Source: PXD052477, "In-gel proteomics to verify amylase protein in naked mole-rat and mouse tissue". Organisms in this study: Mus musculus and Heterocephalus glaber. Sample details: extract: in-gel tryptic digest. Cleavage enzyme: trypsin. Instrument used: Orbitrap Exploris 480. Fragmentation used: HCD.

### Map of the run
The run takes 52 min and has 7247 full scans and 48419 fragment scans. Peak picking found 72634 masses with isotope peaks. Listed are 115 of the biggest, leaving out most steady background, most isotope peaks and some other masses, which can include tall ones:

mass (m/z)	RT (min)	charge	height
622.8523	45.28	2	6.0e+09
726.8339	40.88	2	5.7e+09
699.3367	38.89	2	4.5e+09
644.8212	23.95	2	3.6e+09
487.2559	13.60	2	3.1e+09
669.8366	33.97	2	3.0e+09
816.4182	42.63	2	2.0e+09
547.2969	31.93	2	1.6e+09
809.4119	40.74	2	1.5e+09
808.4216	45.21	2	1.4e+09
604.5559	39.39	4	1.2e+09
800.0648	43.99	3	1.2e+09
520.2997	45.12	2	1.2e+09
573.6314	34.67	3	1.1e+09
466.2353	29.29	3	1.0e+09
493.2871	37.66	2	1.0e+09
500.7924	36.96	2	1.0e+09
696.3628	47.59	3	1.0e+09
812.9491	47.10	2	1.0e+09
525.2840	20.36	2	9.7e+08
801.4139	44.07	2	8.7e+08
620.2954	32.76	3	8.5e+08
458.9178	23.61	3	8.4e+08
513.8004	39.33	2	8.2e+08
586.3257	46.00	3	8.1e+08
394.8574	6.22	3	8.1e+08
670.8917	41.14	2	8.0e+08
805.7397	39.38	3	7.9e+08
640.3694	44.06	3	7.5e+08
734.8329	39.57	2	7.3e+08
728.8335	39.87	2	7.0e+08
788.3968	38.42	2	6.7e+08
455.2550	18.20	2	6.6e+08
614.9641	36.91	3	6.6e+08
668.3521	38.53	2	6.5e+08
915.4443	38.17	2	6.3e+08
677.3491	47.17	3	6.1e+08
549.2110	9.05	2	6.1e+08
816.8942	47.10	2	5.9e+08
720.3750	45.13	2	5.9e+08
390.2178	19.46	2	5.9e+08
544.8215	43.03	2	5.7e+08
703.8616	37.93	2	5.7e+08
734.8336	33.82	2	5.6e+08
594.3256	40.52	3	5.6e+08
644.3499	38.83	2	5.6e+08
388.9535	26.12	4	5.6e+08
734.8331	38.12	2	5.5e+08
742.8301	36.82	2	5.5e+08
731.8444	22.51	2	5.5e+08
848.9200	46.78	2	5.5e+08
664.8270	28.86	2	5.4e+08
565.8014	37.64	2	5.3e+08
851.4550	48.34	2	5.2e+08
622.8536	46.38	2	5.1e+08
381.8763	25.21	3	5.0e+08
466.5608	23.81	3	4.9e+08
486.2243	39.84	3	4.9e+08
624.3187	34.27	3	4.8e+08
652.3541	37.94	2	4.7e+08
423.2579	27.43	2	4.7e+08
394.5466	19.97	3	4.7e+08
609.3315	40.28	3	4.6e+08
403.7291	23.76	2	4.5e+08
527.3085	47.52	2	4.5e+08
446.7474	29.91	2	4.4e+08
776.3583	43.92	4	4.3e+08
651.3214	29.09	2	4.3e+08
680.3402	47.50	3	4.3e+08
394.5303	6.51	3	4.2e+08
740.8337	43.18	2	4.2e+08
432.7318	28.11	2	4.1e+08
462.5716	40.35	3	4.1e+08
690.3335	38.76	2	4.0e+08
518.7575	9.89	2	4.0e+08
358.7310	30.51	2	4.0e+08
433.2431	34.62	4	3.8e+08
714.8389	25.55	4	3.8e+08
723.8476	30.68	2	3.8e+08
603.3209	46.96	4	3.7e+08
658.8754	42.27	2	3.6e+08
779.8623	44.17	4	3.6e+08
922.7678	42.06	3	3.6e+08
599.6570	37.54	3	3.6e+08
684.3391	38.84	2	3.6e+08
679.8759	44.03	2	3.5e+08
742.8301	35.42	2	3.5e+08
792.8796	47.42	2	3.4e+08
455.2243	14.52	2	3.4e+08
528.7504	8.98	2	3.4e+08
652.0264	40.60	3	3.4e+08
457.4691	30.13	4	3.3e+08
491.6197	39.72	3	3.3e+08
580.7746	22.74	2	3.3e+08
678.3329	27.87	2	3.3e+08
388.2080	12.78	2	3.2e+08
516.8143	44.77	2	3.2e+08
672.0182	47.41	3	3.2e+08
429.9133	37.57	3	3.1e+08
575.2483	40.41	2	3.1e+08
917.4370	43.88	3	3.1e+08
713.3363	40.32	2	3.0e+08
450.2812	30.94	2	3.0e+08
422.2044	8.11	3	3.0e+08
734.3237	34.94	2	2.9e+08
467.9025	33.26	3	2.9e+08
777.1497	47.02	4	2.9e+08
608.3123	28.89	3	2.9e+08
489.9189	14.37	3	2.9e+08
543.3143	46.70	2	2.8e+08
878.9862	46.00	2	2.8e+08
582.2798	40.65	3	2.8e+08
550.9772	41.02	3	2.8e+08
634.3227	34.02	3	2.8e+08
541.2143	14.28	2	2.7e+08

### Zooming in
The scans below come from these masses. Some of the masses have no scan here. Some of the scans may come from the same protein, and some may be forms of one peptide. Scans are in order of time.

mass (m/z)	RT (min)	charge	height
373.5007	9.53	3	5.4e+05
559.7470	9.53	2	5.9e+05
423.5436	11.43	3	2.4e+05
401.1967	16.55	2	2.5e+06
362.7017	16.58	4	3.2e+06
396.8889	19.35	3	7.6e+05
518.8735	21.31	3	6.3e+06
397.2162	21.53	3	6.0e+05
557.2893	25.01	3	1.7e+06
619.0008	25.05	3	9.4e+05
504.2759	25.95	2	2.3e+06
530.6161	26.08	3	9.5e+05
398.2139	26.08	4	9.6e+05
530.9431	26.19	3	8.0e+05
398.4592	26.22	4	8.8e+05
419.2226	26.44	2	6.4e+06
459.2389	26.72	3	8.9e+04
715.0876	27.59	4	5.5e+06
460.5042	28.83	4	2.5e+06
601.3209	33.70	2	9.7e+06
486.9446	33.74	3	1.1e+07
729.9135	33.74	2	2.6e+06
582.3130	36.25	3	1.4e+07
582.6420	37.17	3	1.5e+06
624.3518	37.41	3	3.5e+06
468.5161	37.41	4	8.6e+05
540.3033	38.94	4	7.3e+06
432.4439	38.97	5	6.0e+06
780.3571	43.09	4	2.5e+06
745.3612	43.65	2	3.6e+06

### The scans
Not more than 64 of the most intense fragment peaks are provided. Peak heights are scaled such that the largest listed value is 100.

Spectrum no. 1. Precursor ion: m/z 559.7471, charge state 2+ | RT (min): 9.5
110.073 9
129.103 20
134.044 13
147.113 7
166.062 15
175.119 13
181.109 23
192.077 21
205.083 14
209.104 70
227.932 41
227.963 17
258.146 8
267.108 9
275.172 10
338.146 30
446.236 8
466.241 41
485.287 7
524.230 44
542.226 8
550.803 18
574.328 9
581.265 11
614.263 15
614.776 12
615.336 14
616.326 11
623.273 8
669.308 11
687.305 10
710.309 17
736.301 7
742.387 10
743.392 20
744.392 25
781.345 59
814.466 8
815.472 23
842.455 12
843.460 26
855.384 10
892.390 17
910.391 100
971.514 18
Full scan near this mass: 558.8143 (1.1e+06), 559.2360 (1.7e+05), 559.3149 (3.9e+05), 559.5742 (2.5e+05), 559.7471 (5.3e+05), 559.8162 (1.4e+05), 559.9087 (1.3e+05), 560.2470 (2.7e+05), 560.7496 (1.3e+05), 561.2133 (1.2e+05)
Potential peptides:
1. AHEAQ[Deamidated]DAGYR [very high, 99%]
Assigned peaks: [(110.073, "Imm-H"), (175.119, "y1"), (181.109, "a2"), (209.104, "b2"), (267.108, "int. HE"), (338.146, "b3"), (466.241, "y4"), (524.230, "y9²⁺"), (581.265, "y5"), (710.309, "y6"), (781.345, "y7"), (892.390, "y8-H2O"), (910.391, "y8")]

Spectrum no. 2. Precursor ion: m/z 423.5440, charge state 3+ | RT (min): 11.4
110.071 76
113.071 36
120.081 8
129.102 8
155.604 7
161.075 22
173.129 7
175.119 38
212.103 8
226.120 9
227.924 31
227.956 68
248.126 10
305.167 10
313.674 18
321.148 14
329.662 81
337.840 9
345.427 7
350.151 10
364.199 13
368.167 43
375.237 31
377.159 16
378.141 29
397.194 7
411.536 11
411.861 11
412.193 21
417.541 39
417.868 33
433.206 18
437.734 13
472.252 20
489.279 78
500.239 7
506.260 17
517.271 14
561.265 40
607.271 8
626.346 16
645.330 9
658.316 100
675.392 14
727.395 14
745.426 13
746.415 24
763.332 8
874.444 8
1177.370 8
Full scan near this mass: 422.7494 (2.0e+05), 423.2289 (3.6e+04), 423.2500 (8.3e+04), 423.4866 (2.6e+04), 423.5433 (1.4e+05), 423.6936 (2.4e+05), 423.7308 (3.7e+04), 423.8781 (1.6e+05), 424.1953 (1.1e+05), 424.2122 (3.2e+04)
Potential peptides:
1. QEHFTHNTVR [very high, 99%]
Assigned peaks: [(110.071, "Imm-H"), (120.081, "Imm-F"), (175.119, "y1"), (313.674, "y5²⁺"), (364.199, "y6²⁺"), (375.237, "y3"), (377.159, "b3-H2O"), (378.141, "b3-NH3"), (417.541, "prec-H2O³⁺"), (417.868, "prec-NH3³⁺"), (437.734, "y7²⁺"), (472.252, "y4-NH3"), (489.279, "y4"), (506.260, "y8²⁺"), (626.346, "y5"), (727.395, "y6"), (874.444, "y7")]

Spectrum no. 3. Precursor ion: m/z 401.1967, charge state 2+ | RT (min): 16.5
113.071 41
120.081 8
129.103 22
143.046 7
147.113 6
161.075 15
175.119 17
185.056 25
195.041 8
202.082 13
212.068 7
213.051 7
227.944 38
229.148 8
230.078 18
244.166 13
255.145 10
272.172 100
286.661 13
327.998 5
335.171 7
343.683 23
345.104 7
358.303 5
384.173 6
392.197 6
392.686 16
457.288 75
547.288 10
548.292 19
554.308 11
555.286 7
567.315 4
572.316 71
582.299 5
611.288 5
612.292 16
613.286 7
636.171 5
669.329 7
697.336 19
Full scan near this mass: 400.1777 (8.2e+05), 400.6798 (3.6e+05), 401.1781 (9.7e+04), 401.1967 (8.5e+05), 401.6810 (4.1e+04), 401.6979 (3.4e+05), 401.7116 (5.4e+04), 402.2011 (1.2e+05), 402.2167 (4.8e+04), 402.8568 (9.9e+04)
Potential peptides:
1. DNDGKPR [very high, 98%]
Assigned peaks: [(175.119, "y1"), (202.082, "a2"), (212.068, "b2-H2O"), (213.051, "b2-NH3"), (229.148, "y4²⁺"), (230.078, "b2"), (255.145, "y2-NH3"), (272.172, "y2"), (286.661, "y5²⁺"), (335.171, "y6-NH3²⁺"), (343.683, "y6²⁺"), (345.104, "b3"), (392.686, "prec-NH3²⁺"), (457.288, "y4"), (554.308, "y5-H2O"), (555.286, "y5-NH3"), (572.316, "y5"), (669.329, "y6-NH3")]

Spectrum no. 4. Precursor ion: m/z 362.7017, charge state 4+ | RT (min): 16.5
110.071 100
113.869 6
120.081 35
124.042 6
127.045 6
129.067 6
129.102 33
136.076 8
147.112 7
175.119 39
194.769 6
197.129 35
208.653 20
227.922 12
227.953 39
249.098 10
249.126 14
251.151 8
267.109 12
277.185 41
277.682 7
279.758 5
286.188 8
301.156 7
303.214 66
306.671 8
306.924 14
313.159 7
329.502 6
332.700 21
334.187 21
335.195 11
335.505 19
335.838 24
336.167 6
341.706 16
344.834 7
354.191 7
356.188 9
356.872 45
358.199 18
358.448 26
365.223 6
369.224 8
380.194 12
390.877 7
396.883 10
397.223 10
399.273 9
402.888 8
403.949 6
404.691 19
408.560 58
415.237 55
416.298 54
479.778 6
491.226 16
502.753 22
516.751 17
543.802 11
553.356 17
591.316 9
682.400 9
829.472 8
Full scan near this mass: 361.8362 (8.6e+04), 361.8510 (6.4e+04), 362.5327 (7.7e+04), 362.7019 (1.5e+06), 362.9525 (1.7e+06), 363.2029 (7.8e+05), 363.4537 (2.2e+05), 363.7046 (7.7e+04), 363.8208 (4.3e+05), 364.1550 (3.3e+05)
Potential peptides:
1. KTGQSVYMHLKR [high, 90%]
Assigned peaks: [(110.071, "Imm-H"), (136.076, "Imm-Y"), (175.119, "y1"), (208.653, "y3²⁺"), (251.151, "int. HL"), (277.185, "y4²⁺"), (286.188, "y2-NH3"), (303.214, "y2"), (334.187, "y5-NH3²⁺"), (344.834, "b9³⁺"), (358.199, "prec-H2O⁴⁺"), (358.448, "prec-NH3⁴⁺"), (397.223, "b4-H2O"), (399.273, "y3-NH3"), (416.298, "y3"), (516.751, "b9²⁺"), (553.356, "y4")]

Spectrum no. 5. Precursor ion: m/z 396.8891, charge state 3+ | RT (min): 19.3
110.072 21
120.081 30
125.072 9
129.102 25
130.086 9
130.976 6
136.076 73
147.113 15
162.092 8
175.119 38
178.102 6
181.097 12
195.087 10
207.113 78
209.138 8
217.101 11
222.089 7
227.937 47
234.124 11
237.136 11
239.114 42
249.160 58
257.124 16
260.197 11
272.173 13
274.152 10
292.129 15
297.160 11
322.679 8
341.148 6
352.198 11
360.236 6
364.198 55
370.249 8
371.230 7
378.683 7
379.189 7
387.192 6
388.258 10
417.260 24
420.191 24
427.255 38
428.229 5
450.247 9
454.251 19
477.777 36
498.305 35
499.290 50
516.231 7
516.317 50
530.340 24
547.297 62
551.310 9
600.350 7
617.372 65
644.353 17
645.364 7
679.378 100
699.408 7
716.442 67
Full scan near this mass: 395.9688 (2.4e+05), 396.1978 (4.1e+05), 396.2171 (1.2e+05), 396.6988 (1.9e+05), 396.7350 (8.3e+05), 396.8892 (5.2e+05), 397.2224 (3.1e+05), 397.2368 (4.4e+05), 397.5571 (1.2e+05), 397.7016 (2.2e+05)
Potential peptides:
1. SFTHVSINKR [very high, 99%]
Assigned peaks: [(110.072, "Imm-H"), (120.081, "Imm-F"), (175.119, "y1"), (207.113, "a2"), (417.260, "y3"), (427.255, "y7²⁺"), (477.777, "y8²⁺"), (530.340, "y4"), (551.310, "y9²⁺"), (600.350, "y5-NH3"), (617.372, "y5"), (699.408, "y6-NH3"), (716.442, "y6")]

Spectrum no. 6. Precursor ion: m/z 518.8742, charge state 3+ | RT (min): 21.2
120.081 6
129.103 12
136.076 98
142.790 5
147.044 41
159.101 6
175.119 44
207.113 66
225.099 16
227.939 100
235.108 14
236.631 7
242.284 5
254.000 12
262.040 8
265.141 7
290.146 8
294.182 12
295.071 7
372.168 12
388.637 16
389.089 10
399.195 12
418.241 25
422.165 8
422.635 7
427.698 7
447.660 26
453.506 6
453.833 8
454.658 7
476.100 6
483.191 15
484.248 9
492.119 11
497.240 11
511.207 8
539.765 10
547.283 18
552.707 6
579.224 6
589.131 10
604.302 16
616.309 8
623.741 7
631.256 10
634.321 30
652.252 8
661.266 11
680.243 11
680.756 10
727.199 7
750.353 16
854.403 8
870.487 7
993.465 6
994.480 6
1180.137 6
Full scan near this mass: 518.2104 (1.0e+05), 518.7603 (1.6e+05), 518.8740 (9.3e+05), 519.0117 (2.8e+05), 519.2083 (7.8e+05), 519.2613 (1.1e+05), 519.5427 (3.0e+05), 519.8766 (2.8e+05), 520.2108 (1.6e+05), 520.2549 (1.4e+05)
Potential peptides: unassigned

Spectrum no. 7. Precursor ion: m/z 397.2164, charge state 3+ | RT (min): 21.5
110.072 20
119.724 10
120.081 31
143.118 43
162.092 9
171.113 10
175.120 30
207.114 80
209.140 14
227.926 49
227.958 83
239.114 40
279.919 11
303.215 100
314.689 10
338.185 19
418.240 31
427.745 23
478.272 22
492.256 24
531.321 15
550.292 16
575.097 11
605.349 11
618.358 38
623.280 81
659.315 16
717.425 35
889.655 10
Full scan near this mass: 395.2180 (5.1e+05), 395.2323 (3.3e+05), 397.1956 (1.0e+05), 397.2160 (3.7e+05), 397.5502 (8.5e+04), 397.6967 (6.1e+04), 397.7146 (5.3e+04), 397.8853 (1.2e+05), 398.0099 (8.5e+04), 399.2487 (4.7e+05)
Against scan 5, the neutral mass is about 0.98 Da heavier. Shared peaks include scan 5's y1. Moved by the same mass, divided by the ion's charge: that scan's y3 to 418.240, y4 to 531.321, y5 to 618.358, y6 to 717.425, y7²⁺ to 427.745.
Potential peptides:
1. SFTHVSIN[Deamidated]KR [very high, 99%]
Assigned peaks: [(110.072, "Imm-H"), (120.081, "Imm-F"), (175.120, "y1"), (207.114, "a2"), (239.114, "int. TH"), (303.215, "y2"), (338.185, "int. THV"), (418.240, "y3"), (427.745, "y7²⁺"), (478.272, "y8²⁺"), (531.321, "y4"), (618.358, "y5"), (659.315, "b6"), (717.425, "y6")]

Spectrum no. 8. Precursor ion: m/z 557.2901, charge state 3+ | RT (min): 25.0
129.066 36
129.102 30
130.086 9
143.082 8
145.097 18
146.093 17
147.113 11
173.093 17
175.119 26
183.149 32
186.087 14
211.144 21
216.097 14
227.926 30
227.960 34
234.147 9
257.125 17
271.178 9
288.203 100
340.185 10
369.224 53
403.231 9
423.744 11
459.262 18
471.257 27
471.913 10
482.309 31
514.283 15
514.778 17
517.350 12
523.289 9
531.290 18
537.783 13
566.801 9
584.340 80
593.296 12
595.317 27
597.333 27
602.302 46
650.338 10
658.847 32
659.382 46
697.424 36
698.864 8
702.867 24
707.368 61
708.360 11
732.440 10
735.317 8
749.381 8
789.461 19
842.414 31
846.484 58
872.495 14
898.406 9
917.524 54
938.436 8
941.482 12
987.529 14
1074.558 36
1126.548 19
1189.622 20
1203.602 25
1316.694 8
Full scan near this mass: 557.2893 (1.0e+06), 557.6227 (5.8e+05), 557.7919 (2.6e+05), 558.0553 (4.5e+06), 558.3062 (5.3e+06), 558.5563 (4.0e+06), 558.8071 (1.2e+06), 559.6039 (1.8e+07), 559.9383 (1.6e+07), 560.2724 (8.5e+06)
Potential peptides:
1. AGQPLESDNVKQDIR [very high, 99%]
Assigned peaks: [(129.066, "b2"), (175.119, "y1"), (257.125, "b3"), (271.178, "y2-NH3"), (288.203, "y2"), (340.185, "int. PLE"), (403.231, "y3"), (531.290, "y4"), (537.783, "y9²⁺"), (593.296, "y10-H2O²⁺"), (602.302, "y10²⁺"), (650.338, "y11-NH3²⁺"), (658.847, "y11²⁺"), (659.382, "y5"), (698.864, "y12-NH3²⁺"), (707.368, "y12²⁺"), (872.495, "y7"), (987.529, "y8"), (1074.558, "y9"), (1203.602, "y10"), (1316.694, "y11")]
Apparently also in the isolation window: KAAAELLQSQGSQAGGSQTLKR [z=4] - b5 471.257, y4 517.350, b6 584.340, b7 697.424, y6 732.440, y7 789.461, y8 846.484, y9 917.524

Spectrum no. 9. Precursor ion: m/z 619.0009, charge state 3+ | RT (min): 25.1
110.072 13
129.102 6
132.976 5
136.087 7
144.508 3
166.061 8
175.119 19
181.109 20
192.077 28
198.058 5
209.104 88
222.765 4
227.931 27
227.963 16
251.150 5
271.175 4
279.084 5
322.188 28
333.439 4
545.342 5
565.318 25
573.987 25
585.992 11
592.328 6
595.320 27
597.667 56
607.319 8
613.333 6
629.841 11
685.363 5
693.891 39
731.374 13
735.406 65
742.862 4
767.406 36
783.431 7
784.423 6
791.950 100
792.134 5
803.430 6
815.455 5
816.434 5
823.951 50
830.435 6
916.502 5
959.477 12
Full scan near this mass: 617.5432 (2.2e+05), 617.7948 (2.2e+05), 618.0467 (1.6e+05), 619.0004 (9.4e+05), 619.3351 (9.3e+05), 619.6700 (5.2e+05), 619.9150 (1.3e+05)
Potential peptides:
1. AHLM[Oxidation]KEGRLEESVALR [very high, 99%]
Assigned peaks: [(110.072, "Imm-H"), (175.119, "y1"), (181.109, "a2"), (209.104, "b2"), (251.150, "int. HL"), (271.175, "y2-NH3"), (322.188, "b3"), (545.342, "y5"), (565.318, "y10²⁺"), (595.320, "y15³⁺"), (597.667, "prec-CH4SO³⁺"), (629.841, "y11²⁺"), (693.891, "y12²⁺"), (735.406, "y13-CH4SO²⁺"), (767.406, "y13²⁺"), (791.950, "y14-CH4SO²⁺"), (803.430, "y7"), (823.951, "y14²⁺")]

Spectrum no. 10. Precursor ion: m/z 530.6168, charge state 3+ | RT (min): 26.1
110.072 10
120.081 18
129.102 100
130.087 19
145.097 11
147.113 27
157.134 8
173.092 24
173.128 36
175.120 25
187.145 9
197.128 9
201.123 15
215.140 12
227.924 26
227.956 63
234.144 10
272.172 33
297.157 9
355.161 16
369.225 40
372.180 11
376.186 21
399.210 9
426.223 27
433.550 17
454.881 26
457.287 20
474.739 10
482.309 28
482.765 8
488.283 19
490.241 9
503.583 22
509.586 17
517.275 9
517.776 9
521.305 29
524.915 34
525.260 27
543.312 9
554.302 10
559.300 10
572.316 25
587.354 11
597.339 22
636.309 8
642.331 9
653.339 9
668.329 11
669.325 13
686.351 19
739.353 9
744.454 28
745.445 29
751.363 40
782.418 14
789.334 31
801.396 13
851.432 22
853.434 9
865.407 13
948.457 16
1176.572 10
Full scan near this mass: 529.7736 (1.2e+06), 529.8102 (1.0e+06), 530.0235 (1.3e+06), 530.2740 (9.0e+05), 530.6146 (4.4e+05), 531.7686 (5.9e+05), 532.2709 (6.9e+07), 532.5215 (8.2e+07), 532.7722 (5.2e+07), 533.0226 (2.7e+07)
Relative to scan 3, this peptide measures about 788.45 Da heavier. The peaks in common include that scan's y1, y2, y4 and y5.
Potential peptides:
1. LTAKEVFDNDGKPR [very high, 99%]
Assigned peaks: [(120.081, "Imm-F"), (175.120, "y1"), (187.145, "a2"), (197.128, "b2-H2O"), (215.140, "b2"), (272.172, "y2"), (457.287, "y4"), (474.739, "y8²⁺"), (543.312, "b5"), (554.302, "y5-H2O"), (572.316, "y5"), (669.325, "y6-NH3"), (686.351, "y6"), (801.396, "y7"), (948.457, "y8"), (1176.572, "y10")]

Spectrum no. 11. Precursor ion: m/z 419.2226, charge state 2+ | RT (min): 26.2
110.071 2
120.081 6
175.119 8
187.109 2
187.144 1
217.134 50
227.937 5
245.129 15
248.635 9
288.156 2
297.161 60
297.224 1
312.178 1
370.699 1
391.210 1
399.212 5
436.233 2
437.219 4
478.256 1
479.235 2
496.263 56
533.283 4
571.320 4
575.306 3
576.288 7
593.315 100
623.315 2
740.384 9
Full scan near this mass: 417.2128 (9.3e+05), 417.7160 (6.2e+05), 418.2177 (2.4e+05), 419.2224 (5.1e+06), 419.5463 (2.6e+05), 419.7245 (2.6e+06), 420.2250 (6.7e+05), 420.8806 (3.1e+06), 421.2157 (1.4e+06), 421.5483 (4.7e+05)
Potential peptides:
1. PFPPSHR [very high, 99%]
Assigned peaks: [(110.071, "Imm-H"), (120.081, "Imm-F"), (175.119, "y1"), (217.134, "a2"), (245.129, "b2"), (248.635, "y4²⁺"), (288.156, "y5-H2O²⁺"), (297.161, "y5²⁺"), (312.178, "y2"), (370.699, "y6²⁺"), (399.212, "y3"), (478.256, "y4-H2O"), (479.235, "y4-NH3"), (496.263, "y4"), (575.306, "y5-H2O"), (576.288, "y5-NH3"), (593.315, "y5"), (740.384, "y6")]

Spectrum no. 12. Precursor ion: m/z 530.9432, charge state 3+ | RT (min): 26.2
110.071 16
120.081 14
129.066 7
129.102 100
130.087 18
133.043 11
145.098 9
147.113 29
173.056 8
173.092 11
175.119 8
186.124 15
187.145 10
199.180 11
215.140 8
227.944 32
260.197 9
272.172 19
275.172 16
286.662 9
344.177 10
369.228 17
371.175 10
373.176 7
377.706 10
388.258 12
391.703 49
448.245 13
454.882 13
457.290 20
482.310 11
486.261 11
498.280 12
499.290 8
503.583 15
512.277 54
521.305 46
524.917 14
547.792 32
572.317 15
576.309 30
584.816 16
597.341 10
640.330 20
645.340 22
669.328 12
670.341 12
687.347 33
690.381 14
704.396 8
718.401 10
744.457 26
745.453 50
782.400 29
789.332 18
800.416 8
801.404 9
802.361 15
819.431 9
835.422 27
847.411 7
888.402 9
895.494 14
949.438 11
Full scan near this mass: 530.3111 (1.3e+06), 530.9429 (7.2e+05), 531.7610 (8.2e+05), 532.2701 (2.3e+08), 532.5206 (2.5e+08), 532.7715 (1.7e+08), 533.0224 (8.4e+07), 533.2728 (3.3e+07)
Compared with scan 10, this peptide measures about 0.98 Da heavier. Shared peaks include that scan's b2, y1, y2, y4 and y5. Moved by the same mass: that scan's y6 to 687.347, y7 to 802.361, y8 to 949.438.
Potential peptides:
1. LTAKEVFDN[Deamidated]DGKPR [very high, 99%]
Assigned peaks: [(120.081, "Imm-F"), (175.119, "y1"), (187.145, "a2"), (215.140, "b2"), (272.172, "y2"), (286.662, "y5²⁺"), (344.177, "y6²⁺"), (457.290, "y4"), (572.317, "y5"), (669.328, "y6-H2O"), (687.347, "y6"), (802.361, "y7"), (949.438, "y8")]

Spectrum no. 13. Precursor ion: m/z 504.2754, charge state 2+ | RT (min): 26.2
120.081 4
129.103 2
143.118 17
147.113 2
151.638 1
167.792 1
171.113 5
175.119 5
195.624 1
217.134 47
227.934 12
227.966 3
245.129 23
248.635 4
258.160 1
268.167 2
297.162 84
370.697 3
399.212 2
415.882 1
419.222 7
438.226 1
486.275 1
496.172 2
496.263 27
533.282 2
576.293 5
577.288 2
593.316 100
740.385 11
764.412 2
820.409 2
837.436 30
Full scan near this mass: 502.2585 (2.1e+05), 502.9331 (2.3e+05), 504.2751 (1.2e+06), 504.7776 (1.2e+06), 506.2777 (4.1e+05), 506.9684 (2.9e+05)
Relative to scan 11, the neutral mass is about 170.11 Da heavier. The peaks in common include scan 11's y1, y3, y4, y4²⁺, y5, y5²⁺, y6 and y6²⁺.
Potential peptides:
1. AVPFPPSHR [very high, 99%]
Assigned peaks: [(120.081, "Imm-F"), (143.118, "a2"), (171.113, "b2"), (175.119, "y1"), (217.134, "int. PF-CO"), (245.129, "int. PF"), (248.635, "y4²⁺"), (268.167, "b3"), (297.162, "y5²⁺"), (370.697, "y6²⁺"), (399.212, "y3"), (419.222, "y7²⁺"), (496.263, "y4"), (576.293, "y5-NH3"), (593.316, "y5"), (740.385, "y6"), (820.409, "y7-NH3"), (837.436, "y7")]

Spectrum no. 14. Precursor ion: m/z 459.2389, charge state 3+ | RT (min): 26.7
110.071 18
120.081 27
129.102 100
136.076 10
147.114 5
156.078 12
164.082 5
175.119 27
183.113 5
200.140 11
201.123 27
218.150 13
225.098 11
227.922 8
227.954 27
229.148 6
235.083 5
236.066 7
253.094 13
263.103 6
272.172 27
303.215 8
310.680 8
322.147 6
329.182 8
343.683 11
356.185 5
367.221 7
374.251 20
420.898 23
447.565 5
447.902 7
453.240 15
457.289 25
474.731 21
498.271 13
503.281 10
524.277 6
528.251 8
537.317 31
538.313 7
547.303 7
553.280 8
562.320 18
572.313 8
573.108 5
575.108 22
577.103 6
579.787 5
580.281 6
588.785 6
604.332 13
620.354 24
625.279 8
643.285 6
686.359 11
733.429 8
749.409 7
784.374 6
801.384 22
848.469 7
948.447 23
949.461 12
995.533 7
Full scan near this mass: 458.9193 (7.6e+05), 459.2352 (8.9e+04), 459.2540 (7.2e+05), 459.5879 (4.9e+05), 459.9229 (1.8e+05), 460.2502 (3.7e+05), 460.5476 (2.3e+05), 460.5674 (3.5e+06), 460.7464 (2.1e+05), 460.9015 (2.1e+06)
Relative to scan 10, the neutral mass is about 214.13 Da lighter. Recurring here: that scan's y1, y2, y4, y5, y6, y7, y8 and y8²⁺. Moved by the same mass: that scan's b5 to 329.182 (b3 here).
Potential peptides:
1. AKEVFDNDGKPR [very high, 99%]
Assigned peaks: [(120.081, "Imm-F"), (175.119, "y1"), (183.113, "b2-NH3"), (200.140, "b2"), (229.148, "y4²⁺"), (272.172, "y2"), (329.182, "b3"), (343.683, "y6²⁺"), (457.289, "y4"), (474.731, "y8²⁺"), (572.313, "y5"), (579.787, "y10-H2O²⁺"), (588.785, "y10²⁺"), (686.359, "y6"), (801.384, "y7"), (948.447, "y8")]

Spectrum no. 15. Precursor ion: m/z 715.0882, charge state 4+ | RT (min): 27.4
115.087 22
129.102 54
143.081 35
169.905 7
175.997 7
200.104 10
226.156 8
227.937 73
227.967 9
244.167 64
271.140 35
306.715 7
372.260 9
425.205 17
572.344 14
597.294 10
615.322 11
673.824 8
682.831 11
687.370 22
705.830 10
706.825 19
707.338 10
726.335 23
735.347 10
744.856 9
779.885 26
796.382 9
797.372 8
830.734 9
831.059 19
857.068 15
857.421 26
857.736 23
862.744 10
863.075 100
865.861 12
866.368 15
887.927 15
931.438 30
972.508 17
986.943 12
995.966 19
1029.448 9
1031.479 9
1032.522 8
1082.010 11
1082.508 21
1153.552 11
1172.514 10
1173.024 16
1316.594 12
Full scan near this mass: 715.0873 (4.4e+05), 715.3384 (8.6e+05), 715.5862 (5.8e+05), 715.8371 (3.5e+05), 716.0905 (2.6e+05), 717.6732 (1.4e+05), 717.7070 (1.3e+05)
Potential peptides: unidentified

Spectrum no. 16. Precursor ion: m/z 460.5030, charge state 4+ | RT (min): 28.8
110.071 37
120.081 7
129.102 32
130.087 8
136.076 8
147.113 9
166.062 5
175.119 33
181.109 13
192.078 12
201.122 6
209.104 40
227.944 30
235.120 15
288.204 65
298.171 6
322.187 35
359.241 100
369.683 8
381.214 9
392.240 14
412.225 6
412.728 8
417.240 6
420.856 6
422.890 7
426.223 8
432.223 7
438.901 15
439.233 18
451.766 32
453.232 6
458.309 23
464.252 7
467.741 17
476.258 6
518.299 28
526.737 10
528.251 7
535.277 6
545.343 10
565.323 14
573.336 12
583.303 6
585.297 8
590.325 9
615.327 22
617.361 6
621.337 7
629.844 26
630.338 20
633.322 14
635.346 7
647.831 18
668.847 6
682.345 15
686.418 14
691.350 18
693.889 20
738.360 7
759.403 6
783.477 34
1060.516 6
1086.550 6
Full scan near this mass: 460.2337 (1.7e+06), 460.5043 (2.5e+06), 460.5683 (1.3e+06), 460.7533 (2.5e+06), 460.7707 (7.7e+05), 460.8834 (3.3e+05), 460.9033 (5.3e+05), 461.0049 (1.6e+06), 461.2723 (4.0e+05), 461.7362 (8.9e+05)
Against scan 9, this peptide measures about 16.00 Da lighter. Recurring here: scan 9's b2, b3, y1, y5, y10²⁺, y11²⁺ and y12²⁺. Moved by the same mass, divided by the ion's charge: that scan's y13²⁺ to 759.403.
Potential peptides:
1. AHLMKEGRLEESVALR [very high, 99%]
Assigned peaks: [(110.071, "Imm-H"), (175.119, "y1"), (181.109, "a2"), (209.104, "b2"), (288.204, "y2"), (322.187, "b3"), (359.241, "y3"), (432.223, "b11³⁺"), (453.232, "b4"), (458.309, "y4"), (545.343, "y5"), (565.323, "y10²⁺"), (583.303, "b10²⁺"), (621.337, "y11-NH3²⁺"), (629.844, "y11²⁺"), (647.831, "b11²⁺"), (682.345, "b12-H2O²⁺"), (691.350, "b12²⁺"), (693.889, "y12²⁺"), (759.403, "y13²⁺")]

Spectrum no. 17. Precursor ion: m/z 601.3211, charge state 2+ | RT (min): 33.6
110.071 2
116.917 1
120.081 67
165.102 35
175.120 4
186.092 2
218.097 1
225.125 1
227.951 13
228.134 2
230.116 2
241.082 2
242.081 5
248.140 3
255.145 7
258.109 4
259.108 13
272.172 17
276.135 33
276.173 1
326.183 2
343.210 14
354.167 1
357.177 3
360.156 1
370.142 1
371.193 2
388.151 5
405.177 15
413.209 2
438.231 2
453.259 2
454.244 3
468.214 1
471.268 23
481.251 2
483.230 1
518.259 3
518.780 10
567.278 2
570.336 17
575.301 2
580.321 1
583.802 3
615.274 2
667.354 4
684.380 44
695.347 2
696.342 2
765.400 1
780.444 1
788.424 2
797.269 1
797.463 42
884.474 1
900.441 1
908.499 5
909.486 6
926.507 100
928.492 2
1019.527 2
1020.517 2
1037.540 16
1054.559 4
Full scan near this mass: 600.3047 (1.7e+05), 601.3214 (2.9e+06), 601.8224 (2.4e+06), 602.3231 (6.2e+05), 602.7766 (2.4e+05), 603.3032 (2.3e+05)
Potential peptides:
1. FQELNVQAPR [very high, 99%]
Assigned peaks: [(120.081, "Imm-F"), (175.120, "y1"), (228.134, "int. LN"), (230.116, "int. QE-CO"), (248.140, "a2"), (255.145, "y2-NH3"), (258.109, "int. QE"), (259.108, "b2-NH3"), (272.172, "y2"), (276.135, "b2"), (326.183, "y3-NH3"), (343.210, "y3"), (357.177, "int. ELN"), (371.193, "int. QEL"), (388.151, "b3-NH3"), (405.177, "b3"), (453.259, "y4-H2O"), (454.244, "y4-NH3"), (471.268, "y4"), (518.259, "b4"), (518.780, "y9-H2O²⁺"), (570.336, "y5"), (615.274, "b5-NH3"), (667.354, "y6-NH3"), (684.380, "y6"), (780.444, "y7-NH3"), (797.463, "y7"), (908.499, "y8-H2O"), (909.486, "y8-NH3"), (926.507, "y8"), (1037.540, "y9-NH3"), (1054.559, "y9")]

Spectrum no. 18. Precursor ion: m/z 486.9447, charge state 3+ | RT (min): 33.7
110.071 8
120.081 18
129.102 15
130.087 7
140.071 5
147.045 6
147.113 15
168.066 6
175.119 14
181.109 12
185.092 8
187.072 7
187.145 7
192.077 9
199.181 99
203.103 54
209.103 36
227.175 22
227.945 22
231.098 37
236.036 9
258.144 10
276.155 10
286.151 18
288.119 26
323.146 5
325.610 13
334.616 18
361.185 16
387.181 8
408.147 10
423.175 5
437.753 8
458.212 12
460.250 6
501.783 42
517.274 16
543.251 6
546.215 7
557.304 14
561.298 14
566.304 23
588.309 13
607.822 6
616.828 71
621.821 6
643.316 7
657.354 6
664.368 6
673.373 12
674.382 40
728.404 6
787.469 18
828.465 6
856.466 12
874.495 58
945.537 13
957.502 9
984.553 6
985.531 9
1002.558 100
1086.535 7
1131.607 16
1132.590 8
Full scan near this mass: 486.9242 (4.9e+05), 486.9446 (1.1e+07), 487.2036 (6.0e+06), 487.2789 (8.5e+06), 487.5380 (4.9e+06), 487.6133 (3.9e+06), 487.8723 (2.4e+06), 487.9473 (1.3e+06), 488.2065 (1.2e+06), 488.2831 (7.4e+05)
Potential peptides:
1. IITEGASILRQ[Deamidated]EK [very high, 99%]
Assigned peaks: [(129.102, "y1-H2O"), (130.087, "y1-NH3"), (147.113, "y1"), (187.072, "int. EG"), (199.181, "a2"), (203.103, "y3²⁺"), (227.175, "b2"), (231.098, "int. TE"), (258.144, "y2-H2O"), (276.155, "y2"), (286.151, "int. RQ[Deamidated]"), (288.119, "int. TEG"), (437.753, "y7²⁺"), (501.783, "y9²⁺"), (557.304, "y10-H2O²⁺"), (561.298, "y4"), (566.304, "y10²⁺"), (607.822, "y11-H2O²⁺"), (616.828, "y11²⁺"), (657.354, "y5-NH3"), (664.368, "y12-H2O²⁺"), (673.373, "y12²⁺"), (674.382, "y5"), (787.469, "y6"), (874.495, "y7"), (945.537, "y8"), (984.553, "y9-H2O"), (985.531, "y9-NH3"), (1002.558, "y9"), (1131.607, "y10")]

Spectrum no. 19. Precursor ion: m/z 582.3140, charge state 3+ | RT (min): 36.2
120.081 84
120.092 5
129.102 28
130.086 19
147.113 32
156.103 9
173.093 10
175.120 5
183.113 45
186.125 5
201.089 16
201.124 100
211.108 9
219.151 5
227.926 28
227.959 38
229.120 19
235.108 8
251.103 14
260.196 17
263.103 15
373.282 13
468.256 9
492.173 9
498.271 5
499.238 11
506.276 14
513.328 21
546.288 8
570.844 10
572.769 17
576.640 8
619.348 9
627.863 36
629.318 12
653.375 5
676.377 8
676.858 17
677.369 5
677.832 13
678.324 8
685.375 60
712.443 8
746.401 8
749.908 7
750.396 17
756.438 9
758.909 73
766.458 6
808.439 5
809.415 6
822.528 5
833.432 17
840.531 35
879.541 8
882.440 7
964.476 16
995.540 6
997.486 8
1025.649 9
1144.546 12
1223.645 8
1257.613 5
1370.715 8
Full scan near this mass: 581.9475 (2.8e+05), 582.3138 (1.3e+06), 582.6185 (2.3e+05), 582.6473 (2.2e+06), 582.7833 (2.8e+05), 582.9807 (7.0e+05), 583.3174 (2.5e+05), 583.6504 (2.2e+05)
Potential peptides:
1. EVFDNDGKPRVDILK [very high, 99%]
Assigned peaks: [(120.081, "Imm-F"), (129.102, "y1-H2O"), (130.086, "y1-NH3"), (147.113, "y1"), (186.125, "int. GK"), (201.124, "a2"), (211.108, "b2-H2O"), (229.120, "b2"), (235.108, "int. FD-CO"), (260.196, "y2"), (263.103, "int. FD"), (373.282, "y3"), (468.256, "int. PRVD"), (492.173, "int. FDND"), (506.276, "y13³⁺"), (513.328, "y9²⁺"), (570.844, "y10²⁺"), (576.640, "prec-NH3³⁺"), (619.348, "y11-NH3²⁺"), (627.863, "y11²⁺"), (629.318, "b11²⁺"), (676.377, "y12-H2O²⁺"), (676.858, "y12-NH3²⁺"), (677.832, "b12-H2O²⁺"), (678.324, "b12-NH3²⁺"), (685.375, "y12²⁺"), (749.908, "y13-H2O²⁺"), (750.396, "y13-NH3²⁺"), (758.909, "y13²⁺"), (808.439, "y14²⁺"), (822.528, "y7-H2O"), (840.531, "y7"), (1025.649, "y9"), (1257.613, "b11")]

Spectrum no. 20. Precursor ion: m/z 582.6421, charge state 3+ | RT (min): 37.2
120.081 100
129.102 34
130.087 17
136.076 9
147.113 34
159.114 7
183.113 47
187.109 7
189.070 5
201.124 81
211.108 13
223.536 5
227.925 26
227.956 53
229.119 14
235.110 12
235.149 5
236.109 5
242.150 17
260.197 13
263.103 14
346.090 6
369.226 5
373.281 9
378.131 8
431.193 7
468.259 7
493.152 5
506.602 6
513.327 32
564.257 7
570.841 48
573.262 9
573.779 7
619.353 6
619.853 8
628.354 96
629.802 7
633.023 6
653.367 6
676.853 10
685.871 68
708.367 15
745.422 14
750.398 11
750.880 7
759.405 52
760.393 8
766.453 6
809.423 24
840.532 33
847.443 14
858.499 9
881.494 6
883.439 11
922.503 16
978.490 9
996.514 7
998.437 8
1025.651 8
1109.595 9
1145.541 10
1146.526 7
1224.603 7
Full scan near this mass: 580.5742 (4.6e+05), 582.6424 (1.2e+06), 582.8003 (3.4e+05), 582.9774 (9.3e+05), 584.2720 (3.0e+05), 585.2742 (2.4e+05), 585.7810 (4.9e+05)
Relative to scan 19, the neutral mass is about 0.98 Da heavier. Shared peaks include that scan's b2, y1, y2, y3, y7, y9, y9²⁺ and y10²⁺. Moved by the same mass, divided by the ion's charge: scan 19's b11²⁺ to 629.802, y11²⁺ to 628.354, y12²⁺ to 685.871, y13²⁺ to 759.405, y13³⁺ to 506.602.
Potential peptides:
1. EVFDN[Deamidated]DGKPRVDILK [very high, 99%]
Assigned peaks: [(120.081, "Imm-F"), (129.102, "y1-H2O"), (130.087, "y1-NH3"), (147.113, "y1"), (201.124, "a2"), (211.108, "b2-H2O"), (229.119, "b2"), (235.110, "int. FD-CO"), (260.197, "y2"), (263.103, "int. FD"), (346.090, "int. DN[Deamidated]D"), (373.281, "y3"), (378.131, "int. FDN[Deamidated]"), (468.259, "int. PRVD"), (506.602, "y13³⁺"), (513.327, "y9²⁺"), (570.841, "y10²⁺"), (619.353, "y11-H2O²⁺"), (619.853, "y11-H2O²⁺ 13C"), (628.354, "y11²⁺"), (629.802, "b11²⁺"), (685.871, "y12²⁺"), (750.398, "y13-H2O²⁺"), (750.880, "y13-NH3²⁺"), (759.405, "y13²⁺"), (840.532, "y7"), (1025.651, "y9")]

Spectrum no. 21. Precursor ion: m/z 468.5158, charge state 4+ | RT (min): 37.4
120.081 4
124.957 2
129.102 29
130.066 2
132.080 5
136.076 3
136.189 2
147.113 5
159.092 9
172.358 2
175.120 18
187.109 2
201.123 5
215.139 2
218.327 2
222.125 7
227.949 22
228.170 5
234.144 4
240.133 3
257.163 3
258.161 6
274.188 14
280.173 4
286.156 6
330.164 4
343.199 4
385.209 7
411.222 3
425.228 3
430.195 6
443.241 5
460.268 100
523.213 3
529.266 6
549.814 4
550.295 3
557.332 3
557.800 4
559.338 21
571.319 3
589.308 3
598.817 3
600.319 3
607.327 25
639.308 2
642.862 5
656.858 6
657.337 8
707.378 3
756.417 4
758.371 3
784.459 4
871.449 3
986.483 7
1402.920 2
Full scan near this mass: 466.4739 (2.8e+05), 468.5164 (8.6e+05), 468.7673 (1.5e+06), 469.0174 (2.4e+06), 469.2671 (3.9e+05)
Potential peptides:
1. VKDLTVQKADDVVWVR [very high, 98%]
Assigned peaks: [(159.092, "Imm-W"), (175.120, "y1"), (201.123, "int. TV"), (215.139, "int. LT"), (222.125, "y3-NH3²⁺"), (228.170, "b2"), (257.163, "y2-NH3"), (258.161, "int. VW-CO"), (274.188, "y2"), (280.173, "y4²⁺"), (286.156, "int. VW"), (330.164, "int. DLT"), (343.199, "b3"), (430.195, "int. KADD"), (443.241, "y3-NH3"), (460.268, "y3"), (549.814, "b10²⁺"), (557.332, "b5"), (559.338, "y4"), (598.817, "b11-NH3²⁺"), (607.327, "b11²⁺"), (656.858, "b12²⁺"), (784.459, "b7")]

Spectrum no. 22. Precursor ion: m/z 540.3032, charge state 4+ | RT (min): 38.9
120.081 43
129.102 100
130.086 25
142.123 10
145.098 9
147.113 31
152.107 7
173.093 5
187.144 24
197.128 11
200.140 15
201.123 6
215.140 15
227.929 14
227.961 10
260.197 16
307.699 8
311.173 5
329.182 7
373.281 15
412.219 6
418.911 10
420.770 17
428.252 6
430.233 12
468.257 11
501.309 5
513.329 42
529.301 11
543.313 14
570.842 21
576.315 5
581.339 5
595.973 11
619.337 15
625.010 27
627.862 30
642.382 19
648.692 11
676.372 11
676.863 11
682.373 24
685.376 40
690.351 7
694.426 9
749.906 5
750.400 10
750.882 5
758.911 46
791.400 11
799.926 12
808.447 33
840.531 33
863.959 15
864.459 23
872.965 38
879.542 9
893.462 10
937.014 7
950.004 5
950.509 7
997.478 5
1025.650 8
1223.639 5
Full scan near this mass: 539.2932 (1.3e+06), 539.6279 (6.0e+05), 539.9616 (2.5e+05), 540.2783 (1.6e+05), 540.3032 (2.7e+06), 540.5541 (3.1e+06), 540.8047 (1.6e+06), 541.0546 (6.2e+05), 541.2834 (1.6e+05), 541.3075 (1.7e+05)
Compared with scan 19, this peptide measures about 413.26 Da heavier. Shared peaks include scan 19's y7, y9, y9²⁺, y10²⁺, y11²⁺, y12²⁺, y13²⁺ and y14²⁺. Moved by the same mass: scan 19's b2 to 642.382 (b6 here).
Potential peptides:
1. LTAKEVFDNDGKPRVDILK [very high, 99%]
Assigned peaks: [(120.081, "Imm-F"), (129.102, "y1-H2O"), (130.086, "y1-NH3"), (145.098, "int. TA-CO"), (147.113, "y1"), (173.093, "int. TA"), (187.144, "y3²⁺"), (197.128, "b2-H2O"), (200.140, "int. AK"), (215.140, "b2"), (260.197, "y2"), (311.173, "int. AKE-H2O"), (329.182, "int. AKE"), (373.281, "y3"), (418.911, "y11³⁺"), (420.770, "y7²⁺"), (428.252, "int. AKEV"), (430.233, "int. TAKE"), (468.257, "int. PRVD"), (513.329, "y9²⁺"), (543.313, "b5"), (570.842, "y10²⁺"), (581.339, "int. PRVDI"), (595.973, "b16³⁺"), (625.010, "y16³⁺"), (627.862, "y11²⁺"), (642.382, "b6"), (648.692, "y17³⁺"), (676.372, "y12-H2O²⁺"), (676.863, "y12-NH3²⁺"), (682.373, "y18³⁺"), (685.376, "y12²⁺"), (694.426, "int. PRVDIL"), (749.906, "y13-H2O²⁺"), (750.400, "y13-NH3²⁺"), (758.911, "y13²⁺"), (799.926, "y14-NH3²⁺"), (808.447, "y14²⁺"), (840.531, "y7"), (863.959, "y15-H2O²⁺"), (864.459, "y15-NH3²⁺"), (872.965, "y15²⁺"), (893.462, "b16²⁺"), (937.014, "y16²⁺"), (950.004, "b17²⁺"), (950.509, "b17²⁺ 13C"), (1025.650, "y9")]

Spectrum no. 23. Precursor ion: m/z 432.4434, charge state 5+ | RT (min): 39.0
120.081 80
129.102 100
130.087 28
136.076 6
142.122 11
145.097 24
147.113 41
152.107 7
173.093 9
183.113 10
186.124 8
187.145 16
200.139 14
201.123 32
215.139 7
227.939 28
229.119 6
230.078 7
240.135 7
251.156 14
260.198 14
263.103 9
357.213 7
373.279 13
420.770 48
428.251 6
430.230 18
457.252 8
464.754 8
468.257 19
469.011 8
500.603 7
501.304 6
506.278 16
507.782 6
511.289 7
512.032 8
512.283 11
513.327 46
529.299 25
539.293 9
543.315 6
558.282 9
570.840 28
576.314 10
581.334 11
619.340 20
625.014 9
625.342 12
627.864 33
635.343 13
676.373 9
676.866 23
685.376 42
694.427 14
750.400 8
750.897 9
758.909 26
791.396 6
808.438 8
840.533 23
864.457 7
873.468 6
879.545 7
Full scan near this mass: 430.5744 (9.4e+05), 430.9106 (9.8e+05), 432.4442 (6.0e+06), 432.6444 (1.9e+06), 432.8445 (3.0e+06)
Same neutral mass as scan 22, at another charge and at about the same time. Recurring here: that scan's y7²⁺, y9²⁺, y10²⁺, y11²⁺, y12²⁺, y13²⁺, y14²⁺ and y16³⁺.
Potential peptides:
1. LTAKEVFDNDGKPRVDILK [very high, 99%]
Assigned peaks: [(120.081, "Imm-F"), (129.102, "y1-H2O"), (130.087, "y1-NH3"), (145.097, "int. TA-CO"), (147.113, "y1"), (173.093, "int. TA"), (186.124, "int. GK"), (187.145, "y3²⁺"), (200.139, "int. AK"), (201.123, "int. EV-CO"), (215.139, "b2"), (229.119, "int. EV"), (230.078, "int. DN"), (260.198, "y2"), (263.103, "int. FD"), (357.213, "int. KEV"), (373.279, "y3"), (420.770, "y7²⁺"), (428.251, "int. AKEV"), (430.230, "int. TAKE"), (457.252, "y12³⁺"), (468.257, "int. PRVD"), (506.278, "y13³⁺"), (513.327, "y9²⁺"), (539.293, "y14³⁺"), (543.315, "b5"), (570.840, "y10²⁺"), (625.014, "y16³⁺"), (627.864, "y11²⁺"), (676.373, "y12-H2O²⁺"), (676.866, "y12-NH3²⁺"), (685.376, "y12²⁺"), (694.427, "int. PRVDIL"), (750.400, "y13-NH3²⁺"), (750.897, "y13-NH3²⁺ 13C"), (758.909, "y13²⁺"), (808.438, "y14²⁺"), (840.533, "y7"), (864.457, "y15-NH3²⁺")]

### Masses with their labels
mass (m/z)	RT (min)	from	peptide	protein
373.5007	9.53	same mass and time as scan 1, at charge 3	AHEAQ[Deamidated]DAGYR	Ppp3ca (or a close relative)
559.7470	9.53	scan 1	AHEAQ[Deamidated]DAGYR	Ppp3ca (or a close relative)
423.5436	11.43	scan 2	QEHFTHNTVR	Ppp3ca
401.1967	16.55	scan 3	DNDGKPR	Ppp3ca
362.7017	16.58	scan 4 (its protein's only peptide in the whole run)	KTGQSVYMHLKR	Usp13 (rests on one peptide)
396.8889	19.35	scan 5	SFTHVSINKR	Lgi1
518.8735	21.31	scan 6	not assigned	-
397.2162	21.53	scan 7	SFTHVSIN[Deamidated]KR	Lgi1
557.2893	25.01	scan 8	AGQPLESDNVKQDIR	Tbc1d24
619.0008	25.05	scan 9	AHLM[Oxidation]KEGRLEESVALR	Ppp3ca
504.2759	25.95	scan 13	AVPFPPSHR	Ppp3ca
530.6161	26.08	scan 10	LTAKEVFDNDGKPR	Ppp3ca
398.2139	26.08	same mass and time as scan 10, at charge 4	LTAKEVFDNDGKPR	Ppp3ca
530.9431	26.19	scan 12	LTAKEVFDN[Deamidated]DGKPR	Ppp3ca
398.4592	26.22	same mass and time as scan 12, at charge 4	LTAKEVFDN[Deamidated]DGKPR	Ppp3ca
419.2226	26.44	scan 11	PFPPSHR	Ppp3ca
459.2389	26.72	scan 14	AKEVFDNDGKPR	Ppp3ca
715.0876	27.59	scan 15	not assigned	-
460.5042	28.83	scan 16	AHLMKEGRLEESVALR	Ppp3ca
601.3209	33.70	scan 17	FQELNVQAPR	Lgi1
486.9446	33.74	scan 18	IITEGASILRQ[Deamidated]EK	Ppp3ca
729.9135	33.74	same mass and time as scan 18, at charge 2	IITEGASILRQ[Deamidated]EK	Ppp3ca
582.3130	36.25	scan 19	EVFDNDGKPRVDILK	Ppp3ca
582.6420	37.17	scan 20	EVFDN[Deamidated]DGKPRVDILK	Ppp3ca
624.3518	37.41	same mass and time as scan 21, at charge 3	VKDLTVQKADDVVWVR	Dars1
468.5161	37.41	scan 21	VKDLTVQKADDVVWVR	Dars1
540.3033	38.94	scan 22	LTAKEVFDNDGKPRVDILK	Ppp3ca
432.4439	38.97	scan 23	LTAKEVFDNDGKPRVDILK	Ppp3ca
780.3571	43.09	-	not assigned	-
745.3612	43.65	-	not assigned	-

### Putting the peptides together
- Scans 1, 2, 3, 9, 10, 11, 12, 13, 14, 16, 18, 19, 20, 22 and 23: 11 peptides of Protein phosphatase 3 catalytic subunit alpha (Ppp3ca, P63328, Mus musculus). These scans cover residues 20-76, 245-254 and 280-289 of its 521 residues. 1 of the peptides could also come from a close relative.
- Scans 5, 7 and 17: 2 peptides of Leucine-rich glioma-inactivated protein 1 (Lgi1, Q9JIA1, Mus musculus). These scans cover residues 514-533 of its 557 residues.